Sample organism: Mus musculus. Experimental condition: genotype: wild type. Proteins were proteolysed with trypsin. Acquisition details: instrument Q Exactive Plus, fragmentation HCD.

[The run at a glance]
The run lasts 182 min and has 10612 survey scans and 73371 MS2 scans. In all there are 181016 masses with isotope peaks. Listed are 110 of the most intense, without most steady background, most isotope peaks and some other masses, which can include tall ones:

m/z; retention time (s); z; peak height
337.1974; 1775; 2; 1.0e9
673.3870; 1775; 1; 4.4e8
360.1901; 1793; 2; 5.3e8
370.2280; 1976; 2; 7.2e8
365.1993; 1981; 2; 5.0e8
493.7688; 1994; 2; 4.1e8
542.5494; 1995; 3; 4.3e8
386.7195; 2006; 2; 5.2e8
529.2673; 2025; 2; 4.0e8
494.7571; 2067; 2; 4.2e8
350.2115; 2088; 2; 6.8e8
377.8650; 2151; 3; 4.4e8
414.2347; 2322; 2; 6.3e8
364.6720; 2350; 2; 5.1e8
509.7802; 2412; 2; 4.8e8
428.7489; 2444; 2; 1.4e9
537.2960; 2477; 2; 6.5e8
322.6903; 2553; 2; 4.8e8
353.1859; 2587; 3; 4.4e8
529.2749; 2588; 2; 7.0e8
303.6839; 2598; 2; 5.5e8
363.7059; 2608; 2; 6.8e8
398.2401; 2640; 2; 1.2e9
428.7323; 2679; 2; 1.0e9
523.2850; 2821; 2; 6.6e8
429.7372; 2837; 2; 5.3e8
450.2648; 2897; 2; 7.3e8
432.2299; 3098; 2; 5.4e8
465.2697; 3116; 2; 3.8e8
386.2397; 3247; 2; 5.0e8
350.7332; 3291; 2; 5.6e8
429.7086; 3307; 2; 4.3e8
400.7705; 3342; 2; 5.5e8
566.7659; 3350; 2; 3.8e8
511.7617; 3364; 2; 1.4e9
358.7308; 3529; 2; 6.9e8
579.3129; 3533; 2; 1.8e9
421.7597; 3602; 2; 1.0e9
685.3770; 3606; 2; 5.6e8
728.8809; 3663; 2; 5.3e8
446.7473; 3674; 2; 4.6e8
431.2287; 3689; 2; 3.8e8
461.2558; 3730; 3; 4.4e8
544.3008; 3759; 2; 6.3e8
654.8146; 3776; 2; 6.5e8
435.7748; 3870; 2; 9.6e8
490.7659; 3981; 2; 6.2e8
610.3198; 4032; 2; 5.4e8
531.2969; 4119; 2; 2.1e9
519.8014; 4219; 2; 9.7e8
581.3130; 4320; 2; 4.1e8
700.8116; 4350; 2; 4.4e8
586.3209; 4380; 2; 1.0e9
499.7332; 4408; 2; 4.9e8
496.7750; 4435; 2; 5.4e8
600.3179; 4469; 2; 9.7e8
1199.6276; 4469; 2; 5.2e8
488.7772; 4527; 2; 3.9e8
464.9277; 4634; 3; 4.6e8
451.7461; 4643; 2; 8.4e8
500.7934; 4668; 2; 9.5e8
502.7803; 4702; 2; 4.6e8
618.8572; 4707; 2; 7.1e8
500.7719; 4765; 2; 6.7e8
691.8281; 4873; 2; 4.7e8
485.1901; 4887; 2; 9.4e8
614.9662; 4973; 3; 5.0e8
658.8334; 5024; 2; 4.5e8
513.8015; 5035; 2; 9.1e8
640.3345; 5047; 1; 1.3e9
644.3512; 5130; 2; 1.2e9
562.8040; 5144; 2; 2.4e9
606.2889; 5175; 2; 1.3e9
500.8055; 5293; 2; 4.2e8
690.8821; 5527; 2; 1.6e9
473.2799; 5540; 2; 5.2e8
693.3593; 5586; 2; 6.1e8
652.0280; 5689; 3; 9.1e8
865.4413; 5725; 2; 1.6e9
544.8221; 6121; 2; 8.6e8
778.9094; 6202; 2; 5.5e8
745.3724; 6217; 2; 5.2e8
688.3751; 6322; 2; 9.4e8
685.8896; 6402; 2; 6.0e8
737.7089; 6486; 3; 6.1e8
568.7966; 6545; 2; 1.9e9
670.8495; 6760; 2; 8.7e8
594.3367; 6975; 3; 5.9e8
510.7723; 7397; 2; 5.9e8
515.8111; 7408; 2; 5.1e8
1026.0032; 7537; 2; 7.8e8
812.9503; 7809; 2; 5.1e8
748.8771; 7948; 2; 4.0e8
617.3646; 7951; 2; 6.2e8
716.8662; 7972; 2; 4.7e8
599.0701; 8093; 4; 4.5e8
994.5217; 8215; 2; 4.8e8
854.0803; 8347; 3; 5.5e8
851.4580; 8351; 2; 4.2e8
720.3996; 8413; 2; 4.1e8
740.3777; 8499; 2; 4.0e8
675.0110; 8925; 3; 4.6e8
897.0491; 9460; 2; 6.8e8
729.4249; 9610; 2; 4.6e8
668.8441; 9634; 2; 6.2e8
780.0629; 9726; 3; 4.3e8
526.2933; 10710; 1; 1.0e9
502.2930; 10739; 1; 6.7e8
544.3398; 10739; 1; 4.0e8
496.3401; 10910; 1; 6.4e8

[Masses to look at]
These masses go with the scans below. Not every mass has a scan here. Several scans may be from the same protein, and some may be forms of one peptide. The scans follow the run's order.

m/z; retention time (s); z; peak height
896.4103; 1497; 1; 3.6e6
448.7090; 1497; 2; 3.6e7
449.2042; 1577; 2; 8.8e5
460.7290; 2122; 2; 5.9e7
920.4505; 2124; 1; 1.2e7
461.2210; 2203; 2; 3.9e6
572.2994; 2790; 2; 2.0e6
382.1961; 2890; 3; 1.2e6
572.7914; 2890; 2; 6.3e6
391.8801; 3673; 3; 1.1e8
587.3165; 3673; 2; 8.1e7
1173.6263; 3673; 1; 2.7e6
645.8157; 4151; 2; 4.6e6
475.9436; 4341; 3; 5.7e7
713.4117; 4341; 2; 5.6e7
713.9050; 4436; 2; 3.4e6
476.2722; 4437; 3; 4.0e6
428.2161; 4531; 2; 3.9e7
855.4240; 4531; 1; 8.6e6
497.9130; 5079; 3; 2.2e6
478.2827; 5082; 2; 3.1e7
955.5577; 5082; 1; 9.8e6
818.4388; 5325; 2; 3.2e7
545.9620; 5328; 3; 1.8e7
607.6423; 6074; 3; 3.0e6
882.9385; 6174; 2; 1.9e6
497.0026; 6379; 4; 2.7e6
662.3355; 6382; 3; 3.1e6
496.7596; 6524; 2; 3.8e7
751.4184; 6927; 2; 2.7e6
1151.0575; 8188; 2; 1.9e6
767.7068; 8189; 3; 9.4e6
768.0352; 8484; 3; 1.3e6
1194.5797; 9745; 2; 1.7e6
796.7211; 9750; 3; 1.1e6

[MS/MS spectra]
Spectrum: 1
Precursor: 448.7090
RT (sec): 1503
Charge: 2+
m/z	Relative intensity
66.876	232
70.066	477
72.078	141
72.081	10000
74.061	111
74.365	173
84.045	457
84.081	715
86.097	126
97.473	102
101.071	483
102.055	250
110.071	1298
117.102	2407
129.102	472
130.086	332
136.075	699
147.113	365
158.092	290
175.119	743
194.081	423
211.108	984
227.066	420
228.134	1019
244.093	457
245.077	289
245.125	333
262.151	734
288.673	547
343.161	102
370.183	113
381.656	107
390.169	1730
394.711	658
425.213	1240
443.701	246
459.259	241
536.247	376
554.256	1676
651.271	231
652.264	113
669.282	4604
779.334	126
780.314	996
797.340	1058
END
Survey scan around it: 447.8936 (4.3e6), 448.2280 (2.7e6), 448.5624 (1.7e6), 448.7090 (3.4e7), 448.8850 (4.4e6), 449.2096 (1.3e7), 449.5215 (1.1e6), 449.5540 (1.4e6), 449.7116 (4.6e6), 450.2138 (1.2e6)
Matches: {"VQDEYSR": 0.99}
Source protein: Synaptic vesicle glycoprotein 2A (Sv2a, Q9JIS5)
Assigned peaks:
72.081	imm(V)
84.045	imm(E-H2O)
101.071	imm(Q)
102.055	imm(E)
136.075	imm(Y)
158.092	y1-NH3
175.119	y1
211.108	b2-NH3
227.066	int(DE-H2O)
228.134	b2
244.093	int(QD)
245.077	int(DE)
245.125	y2-NH3
262.151	y2
343.161	b3
390.169	y6-H2O++
425.213	y3
536.247	y4-H2O
554.256	y4
651.271	y5-H2O
669.282	y5
779.334	y6-H2O
780.314	y6-NH3
797.340	y6

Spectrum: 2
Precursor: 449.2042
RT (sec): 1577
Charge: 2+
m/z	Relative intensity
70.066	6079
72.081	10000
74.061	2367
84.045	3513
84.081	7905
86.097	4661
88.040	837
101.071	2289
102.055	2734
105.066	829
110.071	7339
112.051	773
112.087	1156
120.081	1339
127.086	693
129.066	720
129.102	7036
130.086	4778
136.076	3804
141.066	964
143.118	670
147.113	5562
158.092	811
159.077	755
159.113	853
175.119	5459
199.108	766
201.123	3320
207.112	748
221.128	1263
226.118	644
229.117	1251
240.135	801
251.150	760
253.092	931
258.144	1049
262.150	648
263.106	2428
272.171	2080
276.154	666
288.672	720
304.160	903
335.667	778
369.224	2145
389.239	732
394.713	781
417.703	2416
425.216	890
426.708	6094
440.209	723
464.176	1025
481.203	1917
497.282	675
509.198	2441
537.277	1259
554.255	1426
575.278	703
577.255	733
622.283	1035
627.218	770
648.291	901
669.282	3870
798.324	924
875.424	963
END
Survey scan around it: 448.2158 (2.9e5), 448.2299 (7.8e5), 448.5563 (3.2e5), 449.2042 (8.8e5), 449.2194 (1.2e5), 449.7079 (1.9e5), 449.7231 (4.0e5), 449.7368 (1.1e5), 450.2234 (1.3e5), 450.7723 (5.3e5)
Relative to scan 1, the neutral mass is about 0.99 Da heavier. Shared peaks include that scan's y1, y2, y3, y4 and y5. Moved by the same mass: that scan's b2 to 229.117, y6 to 798.324.
Matches: {"VQ(+0.98)DEYSR": 0.95}
Source protein: Synaptic vesicle glycoprotein 2A (Sv2a, Q9JIS5)
Assigned peaks:
72.081	imm(V)
84.045	imm(E-H2O)
88.040	imm(D)
102.055	imm(E)
112.087	imm(R-NH3)
136.076	imm(Y)
158.092	y1-NH3
175.119	y1
201.123	a2
229.117	b2
262.150	y2
425.216	y3
554.255	y4
669.282	y5
798.324	y6

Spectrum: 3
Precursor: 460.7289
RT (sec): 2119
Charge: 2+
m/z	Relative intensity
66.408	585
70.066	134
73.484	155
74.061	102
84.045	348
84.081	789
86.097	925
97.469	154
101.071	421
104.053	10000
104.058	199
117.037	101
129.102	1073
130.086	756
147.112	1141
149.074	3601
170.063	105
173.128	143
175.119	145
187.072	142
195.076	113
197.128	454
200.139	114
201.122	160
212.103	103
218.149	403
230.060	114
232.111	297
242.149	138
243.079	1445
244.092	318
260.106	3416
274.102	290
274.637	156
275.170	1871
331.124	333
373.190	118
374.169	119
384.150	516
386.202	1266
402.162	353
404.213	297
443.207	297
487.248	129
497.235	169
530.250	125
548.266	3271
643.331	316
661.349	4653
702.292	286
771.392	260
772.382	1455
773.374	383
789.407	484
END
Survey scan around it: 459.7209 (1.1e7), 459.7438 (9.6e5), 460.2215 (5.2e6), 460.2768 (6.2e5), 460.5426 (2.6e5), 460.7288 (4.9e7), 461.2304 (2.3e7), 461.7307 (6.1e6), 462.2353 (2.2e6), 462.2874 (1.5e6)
Matches: {"MQLSGEGAK": 0.99}
Source protein: Mitochondrial 2-oxoglutarate/malate carrier protein (Slc25a11, Q9CR62)
Assigned peaks:
84.045	imm(E-H2O)
84.081	imm(K-NH3)
86.097	imm(L/I)
101.071	imm(Q)
104.053	imm(M)
129.102	y1-H2O
130.086	y1-NH3
147.112	y1
187.072	int(GE)
200.139	y2-H2O
201.122	y2-NH3
218.149	y2
232.111	a2
242.149	int(QL)
243.079	b2-NH3
244.092	int(GEG)
260.106	b2
274.102	int(SGE)
274.637	y6++
275.170	y3
331.124	int(SGEG)
373.190	b3
386.202	y4-H2O
404.213	y4
530.250	y6-H2O
548.266	y6
661.349	y7
771.392	y8-H2O
772.382	y8-NH3
789.407	y8

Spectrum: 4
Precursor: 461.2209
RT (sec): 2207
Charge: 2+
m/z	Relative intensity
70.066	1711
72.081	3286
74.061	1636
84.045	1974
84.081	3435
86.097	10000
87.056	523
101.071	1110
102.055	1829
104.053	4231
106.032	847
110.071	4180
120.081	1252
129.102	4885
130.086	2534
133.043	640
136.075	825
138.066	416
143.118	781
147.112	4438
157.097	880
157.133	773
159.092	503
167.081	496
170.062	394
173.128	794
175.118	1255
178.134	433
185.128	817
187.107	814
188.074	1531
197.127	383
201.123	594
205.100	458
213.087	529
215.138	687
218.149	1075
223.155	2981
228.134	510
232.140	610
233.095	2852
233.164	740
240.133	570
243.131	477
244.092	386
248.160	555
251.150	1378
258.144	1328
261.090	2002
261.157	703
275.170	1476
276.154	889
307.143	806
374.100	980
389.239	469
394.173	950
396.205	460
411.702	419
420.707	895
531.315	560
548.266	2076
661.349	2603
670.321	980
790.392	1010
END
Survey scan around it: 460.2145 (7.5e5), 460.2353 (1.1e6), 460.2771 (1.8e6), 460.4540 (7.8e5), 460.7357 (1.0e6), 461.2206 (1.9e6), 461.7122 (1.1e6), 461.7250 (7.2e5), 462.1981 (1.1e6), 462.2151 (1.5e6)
Against scan 3, the neutral mass is about 0.98 Da heavier. The peaks in common include scan 3's y1, y2, y3, y6 and y7. Moved by the same mass: that scan's b2 to 261.090, y8 to 790.392.
Matches: {"MQ(+0.98)LSGEGAK": 0.99}
Source protein: Mitochondrial 2-oxoglutarate/malate carrier protein (Slc25a11, Q9CR62)
Assigned peaks:
84.045	imm(E-H2O)
84.081	imm(K-NH3)
86.097	imm(L/I)
102.055	imm(E)
104.053	imm(M)
129.102	y1-H2O
130.086	y1-NH3
147.112	y1
201.123	y2-NH3
218.149	y2
233.095	a2
244.092	int(GEG)
258.144	y3-NH3
261.090	b2
275.170	y3
548.266	y6
661.349	y7
790.392	y8

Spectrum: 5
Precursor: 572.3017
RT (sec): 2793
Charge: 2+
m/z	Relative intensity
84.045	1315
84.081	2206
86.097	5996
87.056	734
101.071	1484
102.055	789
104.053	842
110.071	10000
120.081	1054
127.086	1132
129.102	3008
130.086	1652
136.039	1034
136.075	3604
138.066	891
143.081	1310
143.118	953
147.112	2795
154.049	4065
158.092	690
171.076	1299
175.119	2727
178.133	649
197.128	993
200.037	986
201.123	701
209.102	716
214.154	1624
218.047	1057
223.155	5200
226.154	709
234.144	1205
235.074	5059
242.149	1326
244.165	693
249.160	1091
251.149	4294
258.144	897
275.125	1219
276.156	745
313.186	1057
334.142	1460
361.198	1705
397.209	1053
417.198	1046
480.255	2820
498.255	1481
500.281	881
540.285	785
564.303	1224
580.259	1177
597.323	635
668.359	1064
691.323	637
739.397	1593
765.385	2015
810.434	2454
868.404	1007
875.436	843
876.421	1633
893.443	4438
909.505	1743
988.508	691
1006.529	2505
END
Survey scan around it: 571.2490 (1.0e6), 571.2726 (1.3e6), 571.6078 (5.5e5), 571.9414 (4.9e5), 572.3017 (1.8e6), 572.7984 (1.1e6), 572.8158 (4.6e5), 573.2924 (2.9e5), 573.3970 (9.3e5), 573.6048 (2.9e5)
Matches: {"HLQAVDYAAR": 0.99}
Source protein: Synaptic vesicle glycoprotein 2A (Sv2a, Q9JIS5)
Assigned peaks:
84.045	imm(Q-NH3)
86.097	imm(L/I)
101.071	imm(Q)
110.071	imm(H)
136.075	imm(Y)
143.081	int(AA)
158.092	y1-NH3
175.119	y1
214.154	int(LQ-CO)
223.155	a2
242.149	int(LQ)
251.149	b2
313.186	int(LQA)
361.198	b3-H2O
480.255	y4
765.385	y7
875.436	y8-H2O
876.421	y8-NH3
893.443	y8
1006.529	y9

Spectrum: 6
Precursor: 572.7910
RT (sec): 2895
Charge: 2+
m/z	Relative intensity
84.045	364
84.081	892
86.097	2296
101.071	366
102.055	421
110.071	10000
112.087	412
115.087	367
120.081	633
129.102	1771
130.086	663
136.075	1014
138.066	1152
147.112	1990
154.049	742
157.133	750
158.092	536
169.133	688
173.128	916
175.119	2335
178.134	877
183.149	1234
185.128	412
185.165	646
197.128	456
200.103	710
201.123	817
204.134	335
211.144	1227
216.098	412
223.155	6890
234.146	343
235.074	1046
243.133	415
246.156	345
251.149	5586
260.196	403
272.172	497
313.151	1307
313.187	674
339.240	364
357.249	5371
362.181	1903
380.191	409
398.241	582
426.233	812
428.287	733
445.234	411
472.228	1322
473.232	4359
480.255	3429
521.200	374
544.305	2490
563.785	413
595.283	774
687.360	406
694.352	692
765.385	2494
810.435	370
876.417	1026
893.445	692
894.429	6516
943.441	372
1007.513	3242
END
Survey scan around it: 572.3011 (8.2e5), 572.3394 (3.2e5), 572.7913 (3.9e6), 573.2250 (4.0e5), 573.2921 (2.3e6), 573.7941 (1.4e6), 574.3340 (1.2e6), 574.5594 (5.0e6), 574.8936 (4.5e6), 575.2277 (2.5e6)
Relative to scan 5, the neutral mass is about 0.98 Da heavier. Recurring here: scan 5's b2, y1, y4 and y7. Moved by the same mass: scan 5's y8 to 894.429, y9 to 1007.513.
Matches: {"HLQ(+0.98)AVDYAAR": 0.99}
Source protein: Synaptic vesicle glycoprotein 2A (Sv2a, Q9JIS5)
Assigned peaks:
86.097	imm(L/I)
110.071	imm(H)
112.087	imm(R-NH3)
136.075	imm(Y)
158.092	y1-NH3
175.119	y1
223.155	a2
243.133	int(LQ(+0.98))
246.156	y2
251.149	b2
362.181	b3-H2O
380.191	b3
480.255	y4
563.785	p-H2O++
595.283	y5
694.352	y6
765.385	y7
876.417	y8-H2O
894.429	y8
1007.513	y9

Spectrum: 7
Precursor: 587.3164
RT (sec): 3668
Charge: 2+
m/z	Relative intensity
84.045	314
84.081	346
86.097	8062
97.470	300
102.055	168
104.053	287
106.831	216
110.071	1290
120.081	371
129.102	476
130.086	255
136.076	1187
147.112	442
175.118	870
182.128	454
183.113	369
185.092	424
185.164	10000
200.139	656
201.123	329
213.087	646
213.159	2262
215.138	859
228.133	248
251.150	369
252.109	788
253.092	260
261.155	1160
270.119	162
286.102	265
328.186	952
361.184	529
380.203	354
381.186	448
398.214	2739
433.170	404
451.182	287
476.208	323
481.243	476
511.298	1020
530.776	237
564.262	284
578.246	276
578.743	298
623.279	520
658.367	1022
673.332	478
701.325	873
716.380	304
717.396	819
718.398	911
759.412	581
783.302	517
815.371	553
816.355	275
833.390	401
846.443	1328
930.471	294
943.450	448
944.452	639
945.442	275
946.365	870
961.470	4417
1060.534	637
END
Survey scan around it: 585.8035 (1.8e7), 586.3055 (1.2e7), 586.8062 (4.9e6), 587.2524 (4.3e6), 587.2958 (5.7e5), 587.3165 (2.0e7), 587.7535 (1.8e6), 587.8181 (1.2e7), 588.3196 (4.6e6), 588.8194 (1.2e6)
Matches: {"LVN(+0.98)STFLHNK": 0.99}
Source protein: Synaptic vesicle glycoprotein 2A (Sv2a, Q9JIS5)
Assigned peaks:
84.081	imm(K-NH3)
86.097	imm(L/I)
110.071	imm(H)
120.081	imm(F)
129.102	y1-H2O
130.086	y1-NH3
147.112	y1
185.164	a2
213.159	b2
251.150	int(LH)
252.109	int(HN)
261.155	y2
328.186	b3
380.203	y3-H2O
381.186	y3-NH3
398.214	y3
451.182	int(N(+0.98)STF)
481.243	y8++
511.298	y4
530.776	y9++
658.367	y5
759.412	y6
846.443	y7
944.452	y8-NH3
961.470	y8
1060.534	y9

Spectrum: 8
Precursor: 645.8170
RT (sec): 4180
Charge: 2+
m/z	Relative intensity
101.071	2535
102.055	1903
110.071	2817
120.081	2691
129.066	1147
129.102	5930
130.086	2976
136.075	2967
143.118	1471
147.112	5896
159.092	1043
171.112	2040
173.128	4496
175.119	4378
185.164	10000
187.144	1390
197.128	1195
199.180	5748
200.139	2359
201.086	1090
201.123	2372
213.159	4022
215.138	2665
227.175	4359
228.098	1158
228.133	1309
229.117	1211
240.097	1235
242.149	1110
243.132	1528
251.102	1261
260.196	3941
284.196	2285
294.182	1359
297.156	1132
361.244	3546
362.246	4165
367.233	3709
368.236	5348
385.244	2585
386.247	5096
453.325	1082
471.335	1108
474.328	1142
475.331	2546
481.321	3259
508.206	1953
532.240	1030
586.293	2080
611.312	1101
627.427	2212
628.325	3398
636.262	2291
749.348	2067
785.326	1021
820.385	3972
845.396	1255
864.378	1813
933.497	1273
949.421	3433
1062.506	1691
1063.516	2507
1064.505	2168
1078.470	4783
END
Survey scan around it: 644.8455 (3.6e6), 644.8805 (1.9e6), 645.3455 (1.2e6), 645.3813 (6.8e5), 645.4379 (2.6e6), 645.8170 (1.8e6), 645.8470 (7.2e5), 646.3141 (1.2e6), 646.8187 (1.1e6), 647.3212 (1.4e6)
Matches: {"LVEEAIQ(+0.98)C(+57.02)AEK": 0.45}
Source protein: Enoyl-CoA hydratase, mitochondrial (Echs1, Q8BH95), if the peptide is right
Assigned peaks:
102.055	imm(E)
129.102	y1-H2O
130.086	y1-NH3
147.112	y1
185.164	a2
213.159	b2
636.262	y5
749.348	y6
820.385	y7
949.421	y8
1078.470	y9

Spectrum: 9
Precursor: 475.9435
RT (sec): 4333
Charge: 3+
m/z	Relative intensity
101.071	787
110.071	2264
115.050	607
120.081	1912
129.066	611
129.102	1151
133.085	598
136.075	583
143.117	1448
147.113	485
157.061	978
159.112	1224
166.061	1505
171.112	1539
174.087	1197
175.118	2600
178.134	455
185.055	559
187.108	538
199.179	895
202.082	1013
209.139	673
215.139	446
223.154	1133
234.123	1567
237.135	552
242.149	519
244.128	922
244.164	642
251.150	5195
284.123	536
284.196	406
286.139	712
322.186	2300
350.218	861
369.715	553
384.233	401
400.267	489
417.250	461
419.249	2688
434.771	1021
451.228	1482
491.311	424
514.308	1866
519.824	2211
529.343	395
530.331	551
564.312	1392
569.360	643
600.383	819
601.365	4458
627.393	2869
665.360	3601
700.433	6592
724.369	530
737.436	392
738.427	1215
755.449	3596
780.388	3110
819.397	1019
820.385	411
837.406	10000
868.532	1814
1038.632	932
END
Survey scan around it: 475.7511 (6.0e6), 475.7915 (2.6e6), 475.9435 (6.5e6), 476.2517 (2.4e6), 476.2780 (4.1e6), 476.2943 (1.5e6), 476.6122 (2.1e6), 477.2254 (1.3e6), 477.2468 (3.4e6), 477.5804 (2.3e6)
Matches: {"NSSVGLIQLNRPK": 0.99}
Source protein: Enoyl-CoA hydratase, mitochondrial (Echs1, Q8BH95)
Assigned peaks:
101.071	imm(Q)
129.102	y1-H2O
147.113	y1
174.087	a2
185.055	b2-NH3
202.082	b2
244.128	int(SVG)
244.164	y2
284.196	int(GLI)
369.715	y6-NH3++
384.233	int(LNR)
400.267	y3
434.771	y7++
491.311	y8++
514.308	y4
519.824	y9++
569.360	y10++
627.393	y5
738.427	y6-NH3
755.449	y6
868.532	y7
1038.632	y9

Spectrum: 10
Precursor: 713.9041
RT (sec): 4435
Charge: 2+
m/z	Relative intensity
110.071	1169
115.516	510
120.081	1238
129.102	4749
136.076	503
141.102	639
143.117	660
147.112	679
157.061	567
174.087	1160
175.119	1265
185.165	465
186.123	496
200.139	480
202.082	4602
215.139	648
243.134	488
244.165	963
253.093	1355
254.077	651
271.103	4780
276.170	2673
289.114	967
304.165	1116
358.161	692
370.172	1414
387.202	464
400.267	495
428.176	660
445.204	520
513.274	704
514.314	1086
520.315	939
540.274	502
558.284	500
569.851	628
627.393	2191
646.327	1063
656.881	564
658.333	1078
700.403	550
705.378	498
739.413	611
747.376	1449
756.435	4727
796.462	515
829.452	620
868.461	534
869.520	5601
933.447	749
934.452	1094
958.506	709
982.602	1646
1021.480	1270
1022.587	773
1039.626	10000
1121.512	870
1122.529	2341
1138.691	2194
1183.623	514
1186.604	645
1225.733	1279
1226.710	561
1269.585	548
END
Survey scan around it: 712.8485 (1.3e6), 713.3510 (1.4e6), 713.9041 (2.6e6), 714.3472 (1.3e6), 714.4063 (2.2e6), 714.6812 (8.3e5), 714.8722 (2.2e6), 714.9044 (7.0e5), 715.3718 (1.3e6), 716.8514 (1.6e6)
Compared with scan 9, the neutral mass is about 0.98 Da heavier. Recurring here: scan 9's b2, y1, y2, y3, y4 and y5. Moved by the same mass, divided by the ion's charge: that scan's y6 to 756.435, y7 to 869.520, y9 to 1039.626, y9++ to 520.315, y10++ to 569.851.
Matches: {"NSSVGLIQ(+0.98)LNRPK": 0.98}
Source protein: Enoyl-CoA hydratase, mitochondrial (Echs1, Q8BH95)
Assigned peaks:
129.102	y1-H2O
147.112	y1
174.087	a2
202.082	b2
215.139	int(IQ(+0.98)-CO)
243.134	int(IQ(+0.98))
244.165	y2
271.103	b3-H2O
289.114	b3
370.172	b4-H2O
400.267	y3
428.176	b5-NH3
445.204	b5
513.274	int(Q(+0.98)LNR)
514.314	y4
520.315	y9++
540.274	b6-H2O
558.284	b6
569.851	y10++
627.393	y5
656.881	y12++
739.413	y6-NH3
756.435	y6
869.520	y7
982.602	y8
1039.626	y9
1138.691	y10
1225.733	y11

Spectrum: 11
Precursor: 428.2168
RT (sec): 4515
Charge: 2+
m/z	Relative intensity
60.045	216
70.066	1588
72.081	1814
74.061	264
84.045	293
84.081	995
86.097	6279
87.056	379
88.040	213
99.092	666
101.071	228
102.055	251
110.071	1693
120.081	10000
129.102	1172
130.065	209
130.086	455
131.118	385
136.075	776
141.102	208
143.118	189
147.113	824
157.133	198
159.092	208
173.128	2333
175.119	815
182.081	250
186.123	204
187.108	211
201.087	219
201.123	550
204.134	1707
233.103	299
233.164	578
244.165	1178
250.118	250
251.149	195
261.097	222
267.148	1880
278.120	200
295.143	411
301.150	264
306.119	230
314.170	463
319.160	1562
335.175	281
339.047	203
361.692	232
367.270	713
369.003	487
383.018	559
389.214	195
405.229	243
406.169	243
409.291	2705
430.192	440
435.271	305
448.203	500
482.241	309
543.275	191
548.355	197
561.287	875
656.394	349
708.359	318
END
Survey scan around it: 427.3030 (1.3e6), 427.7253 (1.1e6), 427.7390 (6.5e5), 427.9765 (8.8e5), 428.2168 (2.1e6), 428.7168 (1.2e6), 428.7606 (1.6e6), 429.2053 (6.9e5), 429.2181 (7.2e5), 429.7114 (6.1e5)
Matches: {"FFLEN(+0.98)GK": 0.99}
Source protein: Synaptic vesicle glycoprotein 2A (Sv2a, Q9JIS5)
Assigned peaks:
84.045	imm(E-H2O)
84.081	imm(K-NH3)
86.097	imm(L/I)
102.055	imm(E)
120.081	imm(F)
129.102	y1-H2O
130.086	y1-NH3
147.113	y1
186.123	y2-H2O
187.108	y2-NH3
204.134	y2
267.148	a2
295.143	b2
301.150	y3-H2O
319.160	y3
430.192	y4-H2O
448.203	y4
543.275	y5-H2O
561.287	y5
708.359	y6

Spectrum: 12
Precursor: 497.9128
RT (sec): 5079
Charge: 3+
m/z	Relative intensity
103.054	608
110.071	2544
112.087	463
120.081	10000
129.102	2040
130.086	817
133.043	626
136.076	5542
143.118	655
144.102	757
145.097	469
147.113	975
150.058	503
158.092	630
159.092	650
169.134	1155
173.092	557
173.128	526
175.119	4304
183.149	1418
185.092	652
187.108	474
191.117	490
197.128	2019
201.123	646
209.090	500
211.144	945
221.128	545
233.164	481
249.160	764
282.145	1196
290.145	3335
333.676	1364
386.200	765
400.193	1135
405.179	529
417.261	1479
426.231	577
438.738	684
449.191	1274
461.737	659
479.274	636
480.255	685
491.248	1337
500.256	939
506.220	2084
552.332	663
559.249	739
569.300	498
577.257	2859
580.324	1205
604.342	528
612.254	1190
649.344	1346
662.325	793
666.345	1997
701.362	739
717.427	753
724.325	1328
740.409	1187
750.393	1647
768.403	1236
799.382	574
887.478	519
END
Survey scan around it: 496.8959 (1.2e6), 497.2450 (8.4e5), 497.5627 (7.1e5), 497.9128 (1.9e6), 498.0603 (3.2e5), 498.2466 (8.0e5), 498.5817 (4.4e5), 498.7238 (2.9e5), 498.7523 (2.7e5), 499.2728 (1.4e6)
Matches: {"RLFYSTFATDDR": 0.99}
Source protein: Enoyl-CoA hydratase, mitochondrial (Echs1, Q8BH95)
Assigned peaks:
112.087	imm(R-NH3)
120.081	imm(F)
136.076	imm(Y)
145.097	int(AT-CO)
158.092	y1-NH3
173.092	int(AT)
175.119	y1
290.145	y2
417.261	b3
506.220	y4
552.332	a4
559.249	y5-H2O
577.257	y5
580.324	b4
649.344	b5-H2O
724.325	y6
740.409	a6
750.393	b6-H2O
768.403	b6

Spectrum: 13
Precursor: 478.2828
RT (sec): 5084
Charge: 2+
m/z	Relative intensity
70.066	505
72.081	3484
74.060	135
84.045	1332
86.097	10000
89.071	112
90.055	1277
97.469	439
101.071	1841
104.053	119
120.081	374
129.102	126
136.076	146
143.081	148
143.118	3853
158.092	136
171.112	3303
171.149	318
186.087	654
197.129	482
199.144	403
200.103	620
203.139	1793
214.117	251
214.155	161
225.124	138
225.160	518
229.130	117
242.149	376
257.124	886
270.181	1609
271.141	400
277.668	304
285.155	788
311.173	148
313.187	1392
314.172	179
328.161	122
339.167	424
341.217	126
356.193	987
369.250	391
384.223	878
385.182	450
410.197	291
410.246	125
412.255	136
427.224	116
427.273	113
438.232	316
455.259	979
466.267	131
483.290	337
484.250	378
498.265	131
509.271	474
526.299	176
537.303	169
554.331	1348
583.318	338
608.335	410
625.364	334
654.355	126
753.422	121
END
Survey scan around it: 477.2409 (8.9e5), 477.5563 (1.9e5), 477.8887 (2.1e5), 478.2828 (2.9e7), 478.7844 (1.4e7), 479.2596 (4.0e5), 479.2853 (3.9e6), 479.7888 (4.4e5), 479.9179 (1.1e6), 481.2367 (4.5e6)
Matches: {"AVVVNAAQLA": 0.99}
Source protein: Mitochondrial 2-oxoglutarate/malate carrier protein (Slc25a11, Q9CR62)
Assigned peaks:
72.081	imm(V)
84.045	imm(Q-NH3)
86.097	imm(L/I)
90.055	y1
101.071	imm(Q)
143.081	int(AA)
143.118	a2
158.092	int(NA-CO)
171.112	b2
171.149	int(VV-CO)
186.087	int(NA)
199.144	int(VV)
200.103	int(AQ)
203.139	y2
214.117	int(VN)
214.155	int(QL-CO)
242.149	int(QL)
257.124	int(NAA)
270.181	b3
271.141	int(AAQ)
285.155	int(VNA)
313.187	y3-H2O
314.172	y3-NH3
356.193	int(VNAA)
369.250	b4
384.223	y4-H2O
385.182	int(NAAQ)
412.255	int(VVVN)
466.267	b5-NH3
483.290	b5
537.303	b6-NH3
554.331	b6
608.335	b7-NH3
625.364	b7
753.422	b8

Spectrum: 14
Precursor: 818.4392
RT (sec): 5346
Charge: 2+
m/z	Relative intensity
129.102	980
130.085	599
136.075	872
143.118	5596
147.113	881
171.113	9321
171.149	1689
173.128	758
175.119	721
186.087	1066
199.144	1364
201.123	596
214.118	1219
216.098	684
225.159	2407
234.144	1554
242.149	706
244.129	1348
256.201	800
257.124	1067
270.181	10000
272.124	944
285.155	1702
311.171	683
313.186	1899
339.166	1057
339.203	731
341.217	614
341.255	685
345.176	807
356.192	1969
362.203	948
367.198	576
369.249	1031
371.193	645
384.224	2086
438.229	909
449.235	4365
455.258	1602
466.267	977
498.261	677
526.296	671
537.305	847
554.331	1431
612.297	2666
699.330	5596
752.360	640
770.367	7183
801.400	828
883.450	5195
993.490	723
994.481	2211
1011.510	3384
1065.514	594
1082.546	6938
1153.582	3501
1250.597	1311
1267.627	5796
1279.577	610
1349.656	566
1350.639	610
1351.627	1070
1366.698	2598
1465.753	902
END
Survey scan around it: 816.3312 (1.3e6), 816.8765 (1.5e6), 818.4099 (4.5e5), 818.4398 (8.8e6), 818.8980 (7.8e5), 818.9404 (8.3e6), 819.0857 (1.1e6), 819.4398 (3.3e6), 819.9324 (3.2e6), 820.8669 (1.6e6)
Relative to scan 13, this peptide measures about 680.31 Da heavier. Recurring here: scan 13's b2, b3, b4 and b6. Moved by the same mass: that scan's y1 to 770.367 (y7 here), y2 to 883.450 (y8 here).
Matches: {"AVVVNAAQLASYSQSK": 0.99}
Source protein: Mitochondrial 2-oxoglutarate/malate carrier protein (Slc25a11, Q9CR62)
Assigned peaks:
129.102	y1-H2O
130.085	y1-NH3
136.075	imm(Y)
143.118	a2
147.113	y1
171.113	b2
171.149	int(VV-CO)
186.087	int(NA)
199.144	int(VV)
214.118	int(VN)
216.098	int(SQ)
234.144	y2
242.149	int(QL)
257.124	int(NAA)
270.181	b3
285.155	int(VNA)
313.186	int(VVN)
341.255	a4
345.176	y3-NH3
356.192	int(VNAA)
362.203	y3
369.249	b4
384.224	int(VVNA)
449.235	y4
466.267	b5-NH3
537.305	b6-NH3
554.331	b6
612.297	y5
699.330	y6
752.360	y7-H2O
770.367	y7
883.450	y8
993.490	y9-H2O
994.481	y9-NH3
1011.510	y9
1065.514	y10-NH3
1082.546	y10
1153.582	y11
1250.597	y12-NH3
1267.627	y12
1349.656	y13-NH3
1366.698	y13
1465.753	y14

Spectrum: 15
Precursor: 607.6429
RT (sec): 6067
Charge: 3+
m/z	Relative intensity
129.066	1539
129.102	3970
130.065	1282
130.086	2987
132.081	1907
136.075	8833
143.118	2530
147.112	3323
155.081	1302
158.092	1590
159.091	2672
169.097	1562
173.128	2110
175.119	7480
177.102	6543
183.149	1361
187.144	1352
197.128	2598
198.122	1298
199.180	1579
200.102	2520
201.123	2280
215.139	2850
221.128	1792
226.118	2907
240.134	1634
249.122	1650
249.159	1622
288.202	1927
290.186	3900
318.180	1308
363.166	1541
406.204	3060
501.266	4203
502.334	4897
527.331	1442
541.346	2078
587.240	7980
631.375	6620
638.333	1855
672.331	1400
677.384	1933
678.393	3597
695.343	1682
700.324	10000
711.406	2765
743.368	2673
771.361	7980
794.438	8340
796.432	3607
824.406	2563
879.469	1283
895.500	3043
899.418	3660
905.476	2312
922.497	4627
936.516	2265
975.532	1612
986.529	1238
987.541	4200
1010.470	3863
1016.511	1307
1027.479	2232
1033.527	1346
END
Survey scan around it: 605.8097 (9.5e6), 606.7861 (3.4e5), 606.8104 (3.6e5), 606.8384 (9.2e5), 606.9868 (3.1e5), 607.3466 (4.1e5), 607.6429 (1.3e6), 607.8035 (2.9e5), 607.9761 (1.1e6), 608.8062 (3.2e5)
Matches: {"(+57.02)-DREELAQQYETILR": 0.55, "D(+57.02)REELAQQYETILR": 0.05, "DREE(+57.02)LAQQYETILR": 0.05, "DRE(+57.02)ELAQQYETILR": 0.05}
Source protein: Synaptic vesicle glycoprotein 2A (Sv2a, Q9JIS5), if the peptide is right
Assigned peaks (top candidate):
136.075	imm(Y)
158.092	y1-NH3
175.119	y1
187.144	int(TI-CO)
197.128	int(TI-H2O)
200.102	int(AQ)
215.139	int(TI)
288.202	y2
502.334	y4
587.240	b4
631.375	y5
672.331	a5
700.324	b5
743.368	a6
771.361	b6
794.438	y6
899.418	b7
905.476	y7-NH3
922.497	y7
1027.479	b8
1033.527	y8-NH3

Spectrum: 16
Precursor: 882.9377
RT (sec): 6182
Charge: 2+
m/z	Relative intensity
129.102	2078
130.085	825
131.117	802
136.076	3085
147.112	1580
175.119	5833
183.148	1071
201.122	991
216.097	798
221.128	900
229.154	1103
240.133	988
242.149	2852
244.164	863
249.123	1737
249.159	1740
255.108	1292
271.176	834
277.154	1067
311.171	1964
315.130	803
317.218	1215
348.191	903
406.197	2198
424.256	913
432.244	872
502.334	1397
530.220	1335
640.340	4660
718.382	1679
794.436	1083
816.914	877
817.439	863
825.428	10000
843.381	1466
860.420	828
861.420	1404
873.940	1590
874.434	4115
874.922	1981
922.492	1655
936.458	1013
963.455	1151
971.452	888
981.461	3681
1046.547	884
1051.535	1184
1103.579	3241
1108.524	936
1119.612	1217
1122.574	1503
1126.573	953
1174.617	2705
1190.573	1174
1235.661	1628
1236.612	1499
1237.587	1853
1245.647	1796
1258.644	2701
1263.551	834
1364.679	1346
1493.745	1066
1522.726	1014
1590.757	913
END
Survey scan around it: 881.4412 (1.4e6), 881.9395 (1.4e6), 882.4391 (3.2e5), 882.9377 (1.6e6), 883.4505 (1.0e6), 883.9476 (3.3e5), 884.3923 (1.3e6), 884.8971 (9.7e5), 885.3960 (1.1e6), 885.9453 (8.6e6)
Matches: {"DREELAQ(+0.98)QYETILR": 0.99}
Source protein: Synaptic vesicle glycoprotein 2A (Sv2a, Q9JIS5)
Assigned peaks:
136.076	imm(Y)
175.119	y1
255.108	b2-NH3
271.176	y2-NH3
502.334	y4
530.220	b4
794.436	y6
816.914	y13-NH3++
825.428	y13++
843.381	b7
873.940	p-H2O++
874.434	p-NH3++
922.492	y7
971.452	b8
1051.535	y8
1122.574	y9
1235.661	y10
1263.551	b10
1493.745	y12
1590.757	b13

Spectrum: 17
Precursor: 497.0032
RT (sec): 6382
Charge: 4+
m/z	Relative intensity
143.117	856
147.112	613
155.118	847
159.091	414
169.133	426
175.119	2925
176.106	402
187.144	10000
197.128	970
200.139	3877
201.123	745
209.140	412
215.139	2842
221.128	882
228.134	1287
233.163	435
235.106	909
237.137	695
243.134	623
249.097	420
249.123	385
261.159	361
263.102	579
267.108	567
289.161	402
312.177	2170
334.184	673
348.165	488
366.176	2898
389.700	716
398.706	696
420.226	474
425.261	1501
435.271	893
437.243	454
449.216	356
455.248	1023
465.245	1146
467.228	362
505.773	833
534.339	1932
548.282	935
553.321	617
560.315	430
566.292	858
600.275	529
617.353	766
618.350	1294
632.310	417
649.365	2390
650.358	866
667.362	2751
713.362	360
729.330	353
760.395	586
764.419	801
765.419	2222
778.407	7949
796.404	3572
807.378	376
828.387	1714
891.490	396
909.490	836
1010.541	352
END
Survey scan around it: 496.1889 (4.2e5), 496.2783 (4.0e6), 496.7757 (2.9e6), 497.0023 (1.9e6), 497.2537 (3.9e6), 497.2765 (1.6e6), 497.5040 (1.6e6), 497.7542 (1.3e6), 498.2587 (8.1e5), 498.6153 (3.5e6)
Matches: {"VEHVTFN(+0.98)FTLENQIHR": 0.95}
Source protein: Synaptic vesicle glycoprotein 2A (Sv2a, Q9JIS5)
Assigned peaks:
175.119	y1
187.144	int(TL-CO)
197.128	int(TL-H2O)
201.123	a2
209.140	int(HV-CO)
215.139	int(TL)
221.128	int(TF-CO)
235.106	int(FN(+0.98)-CO)
237.137	int(HV)
243.134	int(LE)
249.097	int(EH-H2O)
249.123	int(TF)
263.102	int(FN(+0.98))
267.108	int(EH)
312.177	y2
334.184	y5++
348.165	b3-H2O
366.176	b3
389.700	y6-H2O++
398.706	y6++
425.261	y3
455.248	y7++
465.245	b4
467.228	int(EHVT)
505.773	y8++
548.282	b5-H2O
553.321	y4
566.292	b5
667.362	y5
713.362	b6
796.404	y6
828.387	b7
909.490	y7
1010.541	y8

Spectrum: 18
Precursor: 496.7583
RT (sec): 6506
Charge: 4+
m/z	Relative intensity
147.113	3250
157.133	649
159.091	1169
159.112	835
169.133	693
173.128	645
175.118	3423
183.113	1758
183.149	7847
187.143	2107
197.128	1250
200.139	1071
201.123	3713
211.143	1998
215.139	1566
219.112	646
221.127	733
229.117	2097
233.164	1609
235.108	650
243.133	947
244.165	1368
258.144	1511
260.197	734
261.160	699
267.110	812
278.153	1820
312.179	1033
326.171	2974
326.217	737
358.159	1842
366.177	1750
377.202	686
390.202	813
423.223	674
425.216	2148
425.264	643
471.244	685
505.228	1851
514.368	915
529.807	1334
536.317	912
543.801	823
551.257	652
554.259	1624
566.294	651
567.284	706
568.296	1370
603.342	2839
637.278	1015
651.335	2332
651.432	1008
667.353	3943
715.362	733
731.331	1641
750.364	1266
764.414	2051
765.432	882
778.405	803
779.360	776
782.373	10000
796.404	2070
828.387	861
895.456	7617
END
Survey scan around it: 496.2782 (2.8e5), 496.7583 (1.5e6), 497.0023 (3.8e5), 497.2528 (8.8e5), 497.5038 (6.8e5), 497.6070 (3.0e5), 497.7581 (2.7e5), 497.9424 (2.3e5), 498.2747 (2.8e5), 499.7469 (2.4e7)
Against scan 17, this peptide measures about 0.98 Da lighter. The peaks in common include scan 17's b3, b5, y1, y2, y3, y5 and y6.
Matches: {"VEHVTFNFTLENQIHR": 0.99}
Source protein: Synaptic vesicle glycoprotein 2A (Sv2a, Q9JIS5)
Assigned peaks:
175.118	y1
201.123	a2
229.117	b2
312.179	y2
366.177	b3
425.264	y3
566.294	b5
667.353	y5
778.405	y6-H2O
796.404	y6

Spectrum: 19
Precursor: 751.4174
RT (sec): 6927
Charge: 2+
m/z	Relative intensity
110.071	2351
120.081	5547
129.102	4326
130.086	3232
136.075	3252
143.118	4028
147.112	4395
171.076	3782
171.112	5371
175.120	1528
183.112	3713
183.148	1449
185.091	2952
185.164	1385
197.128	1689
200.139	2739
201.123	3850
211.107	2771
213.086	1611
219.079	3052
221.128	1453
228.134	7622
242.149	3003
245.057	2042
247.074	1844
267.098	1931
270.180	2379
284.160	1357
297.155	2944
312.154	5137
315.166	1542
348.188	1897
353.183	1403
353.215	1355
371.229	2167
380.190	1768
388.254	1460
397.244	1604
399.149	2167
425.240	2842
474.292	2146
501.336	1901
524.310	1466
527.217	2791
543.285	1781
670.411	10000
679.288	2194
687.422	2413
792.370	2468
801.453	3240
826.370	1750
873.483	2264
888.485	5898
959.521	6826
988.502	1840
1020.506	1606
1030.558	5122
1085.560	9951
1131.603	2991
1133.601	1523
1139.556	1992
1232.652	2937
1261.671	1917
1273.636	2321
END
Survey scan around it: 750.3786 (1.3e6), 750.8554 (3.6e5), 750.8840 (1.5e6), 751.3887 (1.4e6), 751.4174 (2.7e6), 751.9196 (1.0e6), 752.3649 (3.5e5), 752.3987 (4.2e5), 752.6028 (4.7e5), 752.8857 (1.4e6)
Matches: {"GLVTTAASMPVDIVK": 0.99}
Source protein: Mitochondrial 2-oxoglutarate/malate carrier protein (Slc25a11, Q9CR62)
Assigned peaks:
129.102	y1-H2O
130.086	y1-NH3
143.118	a2
147.112	y1
171.112	b2
270.180	b3
312.154	int(PVD)
353.215	b4-H2O
371.229	b4
425.240	int(PVDI)
474.292	y4
524.310	int(PVDIV)
670.411	y6
801.453	y7
888.485	y8
959.521	y9
1030.558	y10
1131.603	y11
1232.652	y12

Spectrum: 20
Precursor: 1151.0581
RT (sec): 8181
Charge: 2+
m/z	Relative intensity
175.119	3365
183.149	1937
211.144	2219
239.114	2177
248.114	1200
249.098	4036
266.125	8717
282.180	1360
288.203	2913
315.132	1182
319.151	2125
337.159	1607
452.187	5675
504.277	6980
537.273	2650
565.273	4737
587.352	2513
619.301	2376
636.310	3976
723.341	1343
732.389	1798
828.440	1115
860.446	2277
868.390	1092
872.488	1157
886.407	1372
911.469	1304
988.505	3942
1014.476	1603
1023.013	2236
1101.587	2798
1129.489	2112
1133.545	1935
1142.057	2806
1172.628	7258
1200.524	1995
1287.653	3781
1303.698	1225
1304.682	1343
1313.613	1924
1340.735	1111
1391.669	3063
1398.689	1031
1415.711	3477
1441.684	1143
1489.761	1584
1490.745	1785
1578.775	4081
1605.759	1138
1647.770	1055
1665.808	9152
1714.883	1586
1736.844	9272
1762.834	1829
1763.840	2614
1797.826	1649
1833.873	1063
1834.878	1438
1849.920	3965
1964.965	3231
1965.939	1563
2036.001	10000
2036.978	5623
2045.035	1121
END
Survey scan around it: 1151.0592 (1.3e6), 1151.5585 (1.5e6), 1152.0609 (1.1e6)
Matches: {"HQADIASYQDAIQQLDSELR": 0.99}
Source protein: Neurofilament heavy polypeptide (Nefh, P19246)
Assigned peaks:
175.119	y1
248.114	b2-H2O
249.098	b2-NH3
266.125	b2
288.203	y2
315.132	int(QAD)
319.151	b3-H2O
337.159	b3
452.187	b4
504.277	y4
565.273	b5
619.301	y5
636.310	b6
723.341	b7
732.389	y6
860.446	y7
868.390	b8-H2O
886.407	b8
988.505	y8
1101.587	y9
1129.489	b10
1142.057	p-H2O++
1172.628	y10
1200.524	b11
1287.653	y11
1313.613	b12
1398.689	y12-NH3
1415.711	y12
1578.775	y13
1665.808	y14
1736.844	y15
1797.826	b16
1849.920	y16
1964.965	y17
2036.001	y18

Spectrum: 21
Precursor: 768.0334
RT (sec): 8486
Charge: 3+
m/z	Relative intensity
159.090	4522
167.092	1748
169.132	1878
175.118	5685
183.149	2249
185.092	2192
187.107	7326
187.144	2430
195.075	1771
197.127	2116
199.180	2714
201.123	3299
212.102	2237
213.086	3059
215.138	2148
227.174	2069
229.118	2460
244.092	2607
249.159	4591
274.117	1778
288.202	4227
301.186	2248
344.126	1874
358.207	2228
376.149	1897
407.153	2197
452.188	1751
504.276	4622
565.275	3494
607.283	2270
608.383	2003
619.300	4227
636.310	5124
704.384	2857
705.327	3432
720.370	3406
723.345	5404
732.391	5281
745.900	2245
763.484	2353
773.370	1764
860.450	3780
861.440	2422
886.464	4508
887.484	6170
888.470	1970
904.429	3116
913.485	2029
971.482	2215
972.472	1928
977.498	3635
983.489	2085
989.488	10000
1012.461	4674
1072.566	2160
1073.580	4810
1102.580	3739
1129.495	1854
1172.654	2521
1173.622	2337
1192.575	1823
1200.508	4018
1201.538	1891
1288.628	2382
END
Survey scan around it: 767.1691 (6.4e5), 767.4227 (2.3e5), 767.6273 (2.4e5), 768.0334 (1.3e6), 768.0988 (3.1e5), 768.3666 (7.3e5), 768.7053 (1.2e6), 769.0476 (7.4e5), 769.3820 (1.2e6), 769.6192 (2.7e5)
Against scan 20, the neutral mass is about 0.98 Da heavier. The peaks in common include that scan's b10, b11, y1, y2, y4, y5, y6 and y7. Shifted by that mass: scan 20's y8 to 989.488, y9 to 1102.580, y10 to 1173.622, y11 to 1288.628.
Matches: {"HQADIASYQDAIQ(+0.98)QLDSELR": 0.75, "HQADIASYQDAIQQ(+0.98)LDSELR": 0.25}
Source protein: Neurofilament heavy polypeptide (Nefh, P19246)
Assigned peaks (top candidate):
175.118	y1
288.202	y2
407.153	int(YQD)
452.188	b4
504.276	y4
565.275	b5
619.300	y5
636.310	b6
705.327	b7-H2O
723.345	b7
732.391	y6
860.450	y7
971.482	y8-H2O
972.472	y8-NH3
983.489	y17++
989.488	y8
1102.580	y9
1129.495	b10
1173.622	y10
1200.508	b11
1288.628	y11

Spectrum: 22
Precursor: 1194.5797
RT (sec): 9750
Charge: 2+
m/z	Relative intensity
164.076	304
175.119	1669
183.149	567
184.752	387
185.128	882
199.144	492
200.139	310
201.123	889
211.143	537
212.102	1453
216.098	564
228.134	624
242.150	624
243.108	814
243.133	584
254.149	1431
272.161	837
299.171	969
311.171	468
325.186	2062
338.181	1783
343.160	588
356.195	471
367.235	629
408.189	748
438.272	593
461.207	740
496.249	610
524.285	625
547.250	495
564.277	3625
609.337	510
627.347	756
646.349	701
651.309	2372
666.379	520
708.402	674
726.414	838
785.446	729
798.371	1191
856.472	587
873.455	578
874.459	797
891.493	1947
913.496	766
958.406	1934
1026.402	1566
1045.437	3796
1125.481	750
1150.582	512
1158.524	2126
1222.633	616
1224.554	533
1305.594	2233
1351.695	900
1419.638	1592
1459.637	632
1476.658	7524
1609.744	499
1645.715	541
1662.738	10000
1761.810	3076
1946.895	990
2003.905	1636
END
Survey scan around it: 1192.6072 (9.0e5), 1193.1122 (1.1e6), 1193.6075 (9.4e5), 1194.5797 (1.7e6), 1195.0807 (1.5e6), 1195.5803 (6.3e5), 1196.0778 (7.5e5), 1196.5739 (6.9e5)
Matches: {"ALSLGGQVWGNFLSC(+57.02)FSPEYR": 0.99}
Source protein: Synaptic vesicle glycoprotein 2A (Sv2a, Q9JIS5)
Assigned peaks:
175.119	y1
185.128	b2
200.139	int(QV-CO)
201.123	int(LS)
228.134	int(QV)
243.108	int(GGQ)
254.149	b3-H2O
272.161	b3
338.181	y2
356.195	int(LGGQ)
367.235	b4-H2O
547.250	y4-NH3
564.277	y4
609.337	b7-H2O
627.347	b7
651.309	y5
708.402	b8-H2O
726.414	b8
798.371	y6
958.406	y7
1045.437	y8
1158.524	y9
1305.594	y10
1419.638	y11
1459.637	y12-NH3
1476.658	y12
1645.715	y13-NH3
1662.738	y13
1761.810	y14
1946.895	y16
2003.905	y17

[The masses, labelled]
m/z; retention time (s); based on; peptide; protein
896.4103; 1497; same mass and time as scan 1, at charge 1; VQDEYSR; Sv2a
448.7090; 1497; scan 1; VQDEYSR; Sv2a
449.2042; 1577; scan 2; VQ(+0.98)DEYSR; Sv2a
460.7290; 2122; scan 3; MQLSGEGAK; Slc25a11
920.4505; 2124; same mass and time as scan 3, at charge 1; MQLSGEGAK; Slc25a11
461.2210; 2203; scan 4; MQ(+0.98)LSGEGAK; Slc25a11
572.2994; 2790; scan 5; HLQAVDYAAR; Sv2a
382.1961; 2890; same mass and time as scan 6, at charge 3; HLQ(+0.98)AVDYAAR; Sv2a
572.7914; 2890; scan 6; HLQ(+0.98)AVDYAAR; Sv2a
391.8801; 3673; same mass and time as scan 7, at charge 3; LVN(+0.98)STFLHNK; Sv2a
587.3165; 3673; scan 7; LVN(+0.98)STFLHNK; Sv2a
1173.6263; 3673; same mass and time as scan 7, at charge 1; LVN(+0.98)STFLHNK; Sv2a
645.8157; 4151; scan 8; LVEEAIQ(+0.98)C(+57.02)AEK (only a guess); Echs1, if the peptide is right
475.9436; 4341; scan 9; NSSVGLIQLNRPK; Echs1
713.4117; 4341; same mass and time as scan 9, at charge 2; NSSVGLIQLNRPK; Echs1
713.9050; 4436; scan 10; NSSVGLIQ(+0.98)LNRPK; Echs1
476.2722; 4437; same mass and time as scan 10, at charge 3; NSSVGLIQ(+0.98)LNRPK; Echs1
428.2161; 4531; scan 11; FFLEN(+0.98)GK; Sv2a
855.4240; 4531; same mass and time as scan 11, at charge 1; FFLEN(+0.98)GK; Sv2a
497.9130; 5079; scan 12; RLFYSTFATDDR; Echs1
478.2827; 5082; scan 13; AVVVNAAQLA; Slc25a11
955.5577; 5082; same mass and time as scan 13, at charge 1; AVVVNAAQLA; Slc25a11
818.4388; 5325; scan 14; AVVVNAAQLASYSQSK; Slc25a11
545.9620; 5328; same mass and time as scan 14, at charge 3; AVVVNAAQLASYSQSK; Slc25a11
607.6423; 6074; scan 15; (+57.02)-DREELAQQYETILR (uncertain); Sv2a, if the peptide is right
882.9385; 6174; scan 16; DREELAQ(+0.98)QYETILR; Sv2a
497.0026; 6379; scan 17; VEHVTFN(+0.98)FTLENQIHR; Sv2a
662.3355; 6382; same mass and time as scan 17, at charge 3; VEHVTFN(+0.98)FTLENQIHR; Sv2a
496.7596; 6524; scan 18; VEHVTFNFTLENQIHR; Sv2a
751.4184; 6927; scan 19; GLVTTAASMPVDIVK; Slc25a11
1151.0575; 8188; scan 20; HQADIASYQDAIQQLDSELR; Nefh
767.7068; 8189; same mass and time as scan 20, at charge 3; HQADIASYQDAIQQLDSELR; Nefh
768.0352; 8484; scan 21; HQADIASYQDAIQ(+0.98)QLDSELR (site uncertain); Nefh
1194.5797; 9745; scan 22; ALSLGGQVWGNFLSC(+57.02)FSPEYR; Sv2a
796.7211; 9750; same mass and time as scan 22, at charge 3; ALSLGGQVWGNFLSC(+57.02)FSPEYR; Sv2a

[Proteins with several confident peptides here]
- Scans 1, 2, 5, 6, 7, 11, 16, 17, 18 and 22: 7 peptides of Synaptic vesicle glycoprotein 2A (Sv2a, Q9JIS5). These scans cover residues 37-43, 144-157, 360-366, 424-444, 474-483, 492-507 and 571-580 of its 742 residues. Scan 15 may belong here too.
- Scans 3, 4, 13, 14 and 19: 4 peptides of Mitochondrial 2-oxoglutarate/malate carrier protein (Slc25a11, Q9CR62). These scans cover residues 49-57, 191-206 and 230-244 of its 314 residues.
- Scans 9, 10 and 12: 2 peptides of Enoyl-CoA hydratase, mitochondrial (Echs1, Q8BH95). These scans cover residues 44-56 and 261-272 of its 290 residues. Scan 8 may belong here too.